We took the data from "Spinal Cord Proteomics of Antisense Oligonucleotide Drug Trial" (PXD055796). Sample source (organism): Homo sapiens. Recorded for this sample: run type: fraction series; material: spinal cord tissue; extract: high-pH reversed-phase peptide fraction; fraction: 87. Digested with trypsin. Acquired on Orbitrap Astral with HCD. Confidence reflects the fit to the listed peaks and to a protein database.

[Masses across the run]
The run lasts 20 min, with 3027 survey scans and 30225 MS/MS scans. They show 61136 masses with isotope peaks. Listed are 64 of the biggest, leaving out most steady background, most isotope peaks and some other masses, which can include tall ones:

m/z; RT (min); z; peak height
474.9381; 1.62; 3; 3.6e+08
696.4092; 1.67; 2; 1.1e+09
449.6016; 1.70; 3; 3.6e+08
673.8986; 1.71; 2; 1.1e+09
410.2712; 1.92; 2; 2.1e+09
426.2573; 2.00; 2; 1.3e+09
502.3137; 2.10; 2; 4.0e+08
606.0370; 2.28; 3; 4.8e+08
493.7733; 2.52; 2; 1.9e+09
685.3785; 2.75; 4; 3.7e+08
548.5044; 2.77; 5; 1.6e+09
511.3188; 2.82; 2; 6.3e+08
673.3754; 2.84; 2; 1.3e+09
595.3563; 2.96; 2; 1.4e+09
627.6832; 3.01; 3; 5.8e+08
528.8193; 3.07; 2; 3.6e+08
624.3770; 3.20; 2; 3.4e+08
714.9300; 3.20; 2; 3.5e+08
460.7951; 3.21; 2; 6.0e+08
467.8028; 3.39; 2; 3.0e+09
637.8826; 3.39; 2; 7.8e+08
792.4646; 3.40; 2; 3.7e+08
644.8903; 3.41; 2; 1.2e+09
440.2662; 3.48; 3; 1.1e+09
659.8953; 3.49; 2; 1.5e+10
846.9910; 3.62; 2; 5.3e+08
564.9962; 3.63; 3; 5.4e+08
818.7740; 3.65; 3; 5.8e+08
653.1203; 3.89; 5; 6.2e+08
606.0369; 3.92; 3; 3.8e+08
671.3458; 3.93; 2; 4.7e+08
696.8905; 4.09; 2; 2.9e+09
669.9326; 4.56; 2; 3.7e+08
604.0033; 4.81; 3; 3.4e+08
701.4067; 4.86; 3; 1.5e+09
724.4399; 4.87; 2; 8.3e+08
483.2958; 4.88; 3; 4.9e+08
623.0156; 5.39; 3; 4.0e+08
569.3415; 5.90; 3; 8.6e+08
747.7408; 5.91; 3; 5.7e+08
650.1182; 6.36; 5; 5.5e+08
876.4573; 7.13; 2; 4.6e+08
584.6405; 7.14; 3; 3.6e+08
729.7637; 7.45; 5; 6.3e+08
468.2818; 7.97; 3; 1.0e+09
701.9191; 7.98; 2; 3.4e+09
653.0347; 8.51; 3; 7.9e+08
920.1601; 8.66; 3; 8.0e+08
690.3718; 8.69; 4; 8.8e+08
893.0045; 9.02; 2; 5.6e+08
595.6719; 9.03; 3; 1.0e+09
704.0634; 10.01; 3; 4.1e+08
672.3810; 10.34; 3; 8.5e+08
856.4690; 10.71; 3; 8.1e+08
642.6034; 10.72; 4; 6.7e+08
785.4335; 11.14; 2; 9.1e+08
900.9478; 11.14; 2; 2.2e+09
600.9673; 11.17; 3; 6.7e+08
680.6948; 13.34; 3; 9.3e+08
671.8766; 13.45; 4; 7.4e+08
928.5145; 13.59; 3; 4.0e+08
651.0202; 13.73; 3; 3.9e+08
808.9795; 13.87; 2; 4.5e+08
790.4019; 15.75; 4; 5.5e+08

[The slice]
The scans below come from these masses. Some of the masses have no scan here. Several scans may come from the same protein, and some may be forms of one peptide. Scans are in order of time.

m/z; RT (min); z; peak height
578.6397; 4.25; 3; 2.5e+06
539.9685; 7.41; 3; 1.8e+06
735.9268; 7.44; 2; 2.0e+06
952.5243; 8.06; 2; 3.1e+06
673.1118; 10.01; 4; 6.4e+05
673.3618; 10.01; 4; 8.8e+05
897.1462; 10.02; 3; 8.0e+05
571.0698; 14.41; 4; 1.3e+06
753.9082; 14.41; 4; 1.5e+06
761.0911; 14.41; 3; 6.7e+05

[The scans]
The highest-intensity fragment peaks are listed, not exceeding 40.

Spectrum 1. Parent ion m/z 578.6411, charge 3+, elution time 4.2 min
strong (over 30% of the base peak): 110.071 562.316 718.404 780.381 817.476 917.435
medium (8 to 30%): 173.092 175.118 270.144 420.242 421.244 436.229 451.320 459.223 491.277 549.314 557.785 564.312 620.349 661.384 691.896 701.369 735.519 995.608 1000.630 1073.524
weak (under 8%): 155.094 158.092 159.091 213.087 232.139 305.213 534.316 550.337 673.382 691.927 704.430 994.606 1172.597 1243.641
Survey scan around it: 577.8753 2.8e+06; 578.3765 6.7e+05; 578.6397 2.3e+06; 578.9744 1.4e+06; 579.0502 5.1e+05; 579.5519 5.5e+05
What it could be:
1. [+304.2071]-GEAVGVHC[+57.0215]ALGFGR (prob. 0.99)
From: Dual specificity protein phosphatase 23 (DUSP23, Q9BVJ7)
Ions assigned: {"110.071": "imm H", "158.092": "y1-NH3", "175.118": "y1", "232.139": "y2", "305.213": "whole tag", "436.229": "y4", "459.223": "y8 2+", "491.277": "b2", "534.316": "a3", "549.314": "y5", "557.785": "b8 2+", "562.316": "b3", "620.349": "y6", "661.384": "b4", "718.404": "b5", "780.381": "y7", "817.476": "b6", "917.435": "y8", "1073.524": "y10", "1172.597": "y11", "1243.641": "y12"}

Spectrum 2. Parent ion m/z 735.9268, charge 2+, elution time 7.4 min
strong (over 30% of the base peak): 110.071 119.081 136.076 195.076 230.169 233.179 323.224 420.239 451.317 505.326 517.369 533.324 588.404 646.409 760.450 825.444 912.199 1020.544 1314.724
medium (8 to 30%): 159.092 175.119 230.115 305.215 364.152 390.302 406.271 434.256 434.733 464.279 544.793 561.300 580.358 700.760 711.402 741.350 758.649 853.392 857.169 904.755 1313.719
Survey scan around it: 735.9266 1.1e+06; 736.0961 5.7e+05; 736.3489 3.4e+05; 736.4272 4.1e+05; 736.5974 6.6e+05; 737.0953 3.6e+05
What it could be:
1. [+304.2071]-DILNMEK[+304.2071] (prob. 0.99)
From: Carbamoyl-phosphate synthase [ammonia], mitochondrial (CPS1, P31327)
Ions assigned: {"305.215": "whole tag", "420.239": "b1", "451.317": "y1", "505.326": "a2", "533.324": "b2", "580.358": "y2", "646.409": "b3", "711.402": "y3", "760.450": "b4", "825.444": "y4"}

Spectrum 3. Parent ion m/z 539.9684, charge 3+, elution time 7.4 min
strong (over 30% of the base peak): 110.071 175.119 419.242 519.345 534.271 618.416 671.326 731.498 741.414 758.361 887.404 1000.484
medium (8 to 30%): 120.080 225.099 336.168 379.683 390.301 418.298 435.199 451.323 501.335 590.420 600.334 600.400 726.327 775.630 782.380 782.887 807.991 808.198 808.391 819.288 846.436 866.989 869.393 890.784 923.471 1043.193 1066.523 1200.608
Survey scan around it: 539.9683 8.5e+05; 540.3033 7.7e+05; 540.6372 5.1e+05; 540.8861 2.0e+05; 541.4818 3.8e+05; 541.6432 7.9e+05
What it could be:
1. [+304.2071]-LTVLESHDMLR (prob. 0.99)
From: Ubiquitin-protein ligase E3B (UBE3B, Q7Z3V4)
Ions assigned: {"110.071": "imm H", "175.119": "y1", "225.099": "int(SH)", "336.168": "y5 2+", "379.683": "y6 2+", "390.301": "a1", "418.298": "b1", "419.242": "y3", "435.199": "y7-H2O 2+", "501.335": "b2-H2O", "519.345": "b2", "534.271": "y4", "590.420": "a3", "600.334": "b8 2+", "600.400": "b3-H2O", "618.416": "b3", "671.326": "y5", "731.498": "b4", "758.361": "y6", "869.393": "y7-H2O", "887.404": "y7", "1000.484": "y8", "1200.608": "y10"}

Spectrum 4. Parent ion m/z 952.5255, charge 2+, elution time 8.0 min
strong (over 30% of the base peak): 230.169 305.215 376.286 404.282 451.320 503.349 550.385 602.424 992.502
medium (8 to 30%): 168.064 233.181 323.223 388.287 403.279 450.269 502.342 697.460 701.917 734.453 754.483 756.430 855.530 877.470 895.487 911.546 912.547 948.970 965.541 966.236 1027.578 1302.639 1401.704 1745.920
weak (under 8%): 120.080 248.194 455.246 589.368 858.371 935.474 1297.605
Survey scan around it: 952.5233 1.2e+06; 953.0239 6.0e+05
What it could be:
1. [+304.2071]-VVVC[+57.0215]DN[+0.9840]GTGFVK[+304.2071] (prob. 0.99)
From: Actin-related protein 2 (ACTR2, P61160)
Ions assigned: {"120.080": "imm F", "305.215": "whole tag", "376.286": "a1", "404.282": "b1", "451.320": "y1", "503.349": "b2", "550.385": "y2", "602.424": "b3", "697.460": "y3", "754.483": "y4", "855.530": "y5", "877.470": "b5", "912.547": "y6", "992.502": "b6", "1027.578": "y7", "1302.639": "y9", "1401.704": "y10"}

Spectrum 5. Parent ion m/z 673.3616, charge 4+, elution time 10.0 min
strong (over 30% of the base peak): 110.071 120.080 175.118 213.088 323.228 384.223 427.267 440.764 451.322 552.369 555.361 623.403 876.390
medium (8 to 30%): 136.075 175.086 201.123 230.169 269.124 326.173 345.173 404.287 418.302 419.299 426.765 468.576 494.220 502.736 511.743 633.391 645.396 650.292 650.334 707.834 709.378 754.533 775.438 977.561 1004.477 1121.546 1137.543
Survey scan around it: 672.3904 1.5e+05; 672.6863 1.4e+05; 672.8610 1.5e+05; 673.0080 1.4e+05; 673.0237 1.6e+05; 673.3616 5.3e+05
What it could be:
1. [+304.2071]-DETGNNSVQTVFQGTLAATK[+304.2071] at M+1 (prob. 0.90)
From: E3 ubiquitin-protein ligase RNF213 (RNF213, Q63HN8)
Ions assigned: {"120.080": "imm F", "451.322": "y1", "552.369": "y2", "623.403": "y3", "650.334": "b3", "1004.477": "b7-H2O", "1121.546": "b8"}

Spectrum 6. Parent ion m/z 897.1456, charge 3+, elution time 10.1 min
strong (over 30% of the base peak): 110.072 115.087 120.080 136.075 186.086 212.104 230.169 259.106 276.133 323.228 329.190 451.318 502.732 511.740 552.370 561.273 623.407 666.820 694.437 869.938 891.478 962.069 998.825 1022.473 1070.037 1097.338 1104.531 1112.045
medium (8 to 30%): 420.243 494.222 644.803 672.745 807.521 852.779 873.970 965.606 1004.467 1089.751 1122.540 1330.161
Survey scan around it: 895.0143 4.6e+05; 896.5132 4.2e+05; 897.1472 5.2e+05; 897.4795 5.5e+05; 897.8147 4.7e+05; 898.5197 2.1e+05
What it could be:
1. [+304.2071]-DETGNNSVQTVFQGTLAATK[+304.2071] (prob. 0.90)
From: E3 ubiquitin-protein ligase RNF213 (RNF213, Q63HN8)
Ions assigned: {"120.080": "imm F", "420.243": "b1", "451.318": "y1", "552.370": "y2", "623.407": "y3", "694.437": "y4", "807.521": "y5", "891.478": "precursor-NH3 3+", "965.606": "y7", "1004.467": "b7-H2O", "1022.473": "b7", "1104.531": "b8-NH3"}

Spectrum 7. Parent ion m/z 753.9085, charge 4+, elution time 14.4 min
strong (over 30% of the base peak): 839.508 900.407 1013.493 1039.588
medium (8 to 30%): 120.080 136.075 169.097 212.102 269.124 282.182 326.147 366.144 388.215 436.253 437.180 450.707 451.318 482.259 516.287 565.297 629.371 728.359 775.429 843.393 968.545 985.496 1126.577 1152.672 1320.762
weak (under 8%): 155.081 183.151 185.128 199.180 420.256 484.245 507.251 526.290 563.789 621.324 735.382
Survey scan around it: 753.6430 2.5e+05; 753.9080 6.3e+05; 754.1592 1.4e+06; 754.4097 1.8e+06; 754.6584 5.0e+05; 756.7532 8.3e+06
What it could be:
1. [+304.2071]-MEYDGILIAGGPGNPALAEPLIQNVR (prob. 0.99)
From: Carbamoyl-phosphate synthase [ammonia], mitochondrial (CPS1, P31327)
Ions assigned: {"136.075": "imm Y", "155.081": "int(GP)", "169.097": "int(PA)", "185.128": "int(IA)", "212.102": "int(NP)", "269.124": "int(PGN)", "282.182": "int(PAL)", "326.147": "int(GPGN)", "420.256": "y7 2+", "436.253": "b1", "482.259": "int(PALAE)", "516.287": "y4", "565.297": "b2", "629.371": "y5", "728.359": "b3", "839.508": "y7", "843.393": "b4", "900.407": "b5", "968.545": "y8", "985.496": "a6", "1013.493": "b6", "1039.588": "y9", "1126.577": "b7", "1152.672": "y10", "1320.762": "y12"}

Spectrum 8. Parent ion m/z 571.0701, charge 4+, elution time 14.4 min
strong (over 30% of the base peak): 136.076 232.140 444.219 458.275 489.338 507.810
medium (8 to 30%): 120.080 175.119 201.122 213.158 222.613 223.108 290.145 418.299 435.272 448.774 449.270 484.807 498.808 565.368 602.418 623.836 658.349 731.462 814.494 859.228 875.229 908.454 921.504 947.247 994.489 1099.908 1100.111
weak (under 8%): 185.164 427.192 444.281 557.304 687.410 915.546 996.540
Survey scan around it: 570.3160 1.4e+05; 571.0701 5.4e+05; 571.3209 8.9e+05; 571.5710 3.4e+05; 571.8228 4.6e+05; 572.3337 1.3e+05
What it could be:
1. [+304.2071]-LALETTVLVESYTLPDGR (prob. 0.99)
From: Actin-related protein 2 (ACTR2, P61160)
Ions assigned: {"136.076": "imm Y", "175.119": "y1", "185.164": "int(VL-CO)", "201.122": "int(TV)", "213.158": "int(VL)", "222.613": "y4 2+", "232.140": "y2", "418.299": "b1", "427.192": "y4-NH3", "444.219": "y4", "489.338": "b2", "557.304": "y5", "602.418": "b3", "658.349": "y6", "731.462": "b4", "814.494": "b5-H2O", "908.454": "y8", "915.546": "b6-H2O"}

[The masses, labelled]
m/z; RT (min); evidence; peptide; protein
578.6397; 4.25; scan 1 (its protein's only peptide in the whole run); [+304.2071]-GEAVGVHC[+57.0215]ALGFGR; DUSP23 (rests on one peptide)
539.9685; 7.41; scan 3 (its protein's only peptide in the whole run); [+304.2071]-LTVLESHDMLR; UBE3B (rests on one peptide)
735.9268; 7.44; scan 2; [+304.2071]-DILNMEK[+304.2071]; CPS1
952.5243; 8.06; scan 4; [+304.2071]-VVVC[+57.0215]DN[+0.9840]GTGFVK[+304.2071]; ACTR2
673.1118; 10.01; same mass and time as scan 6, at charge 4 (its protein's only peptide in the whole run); [+304.2071]-DETGNNSVQTVFQGTLAATK[+304.2071]; RNF213 (rests on one peptide)
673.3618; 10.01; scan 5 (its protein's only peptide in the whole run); [+304.2071]-DETGNNSVQTVFQGTLAATK[+304.2071] at M+1; RNF213 (rests on one peptide)
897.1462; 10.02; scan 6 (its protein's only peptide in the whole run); [+304.2071]-DETGNNSVQTVFQGTLAATK[+304.2071]; RNF213 (rests on one peptide)
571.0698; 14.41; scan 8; [+304.2071]-LALETTVLVESYTLPDGR; ACTR2
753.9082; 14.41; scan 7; [+304.2071]-MEYDGILIAGGPGNPALAEPLIQNVR; CPS1
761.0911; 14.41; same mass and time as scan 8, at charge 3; [+304.2071]-LALETTVLVESYTLPDGR; ACTR2

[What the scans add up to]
- Scans 2 and 7: 2 peptides of Carbamoyl-phosphate synthase [ammonia], mitochondrial (CPS1, P31327). These scans cover residues 254-279 and 883-889 of its 1500 residues.
- Scans 4 and 8: 2 peptides of Actin-related protein 2 (ACTR2, P61160). These scans cover residues 8-19 and 233-250 of its 394 residues.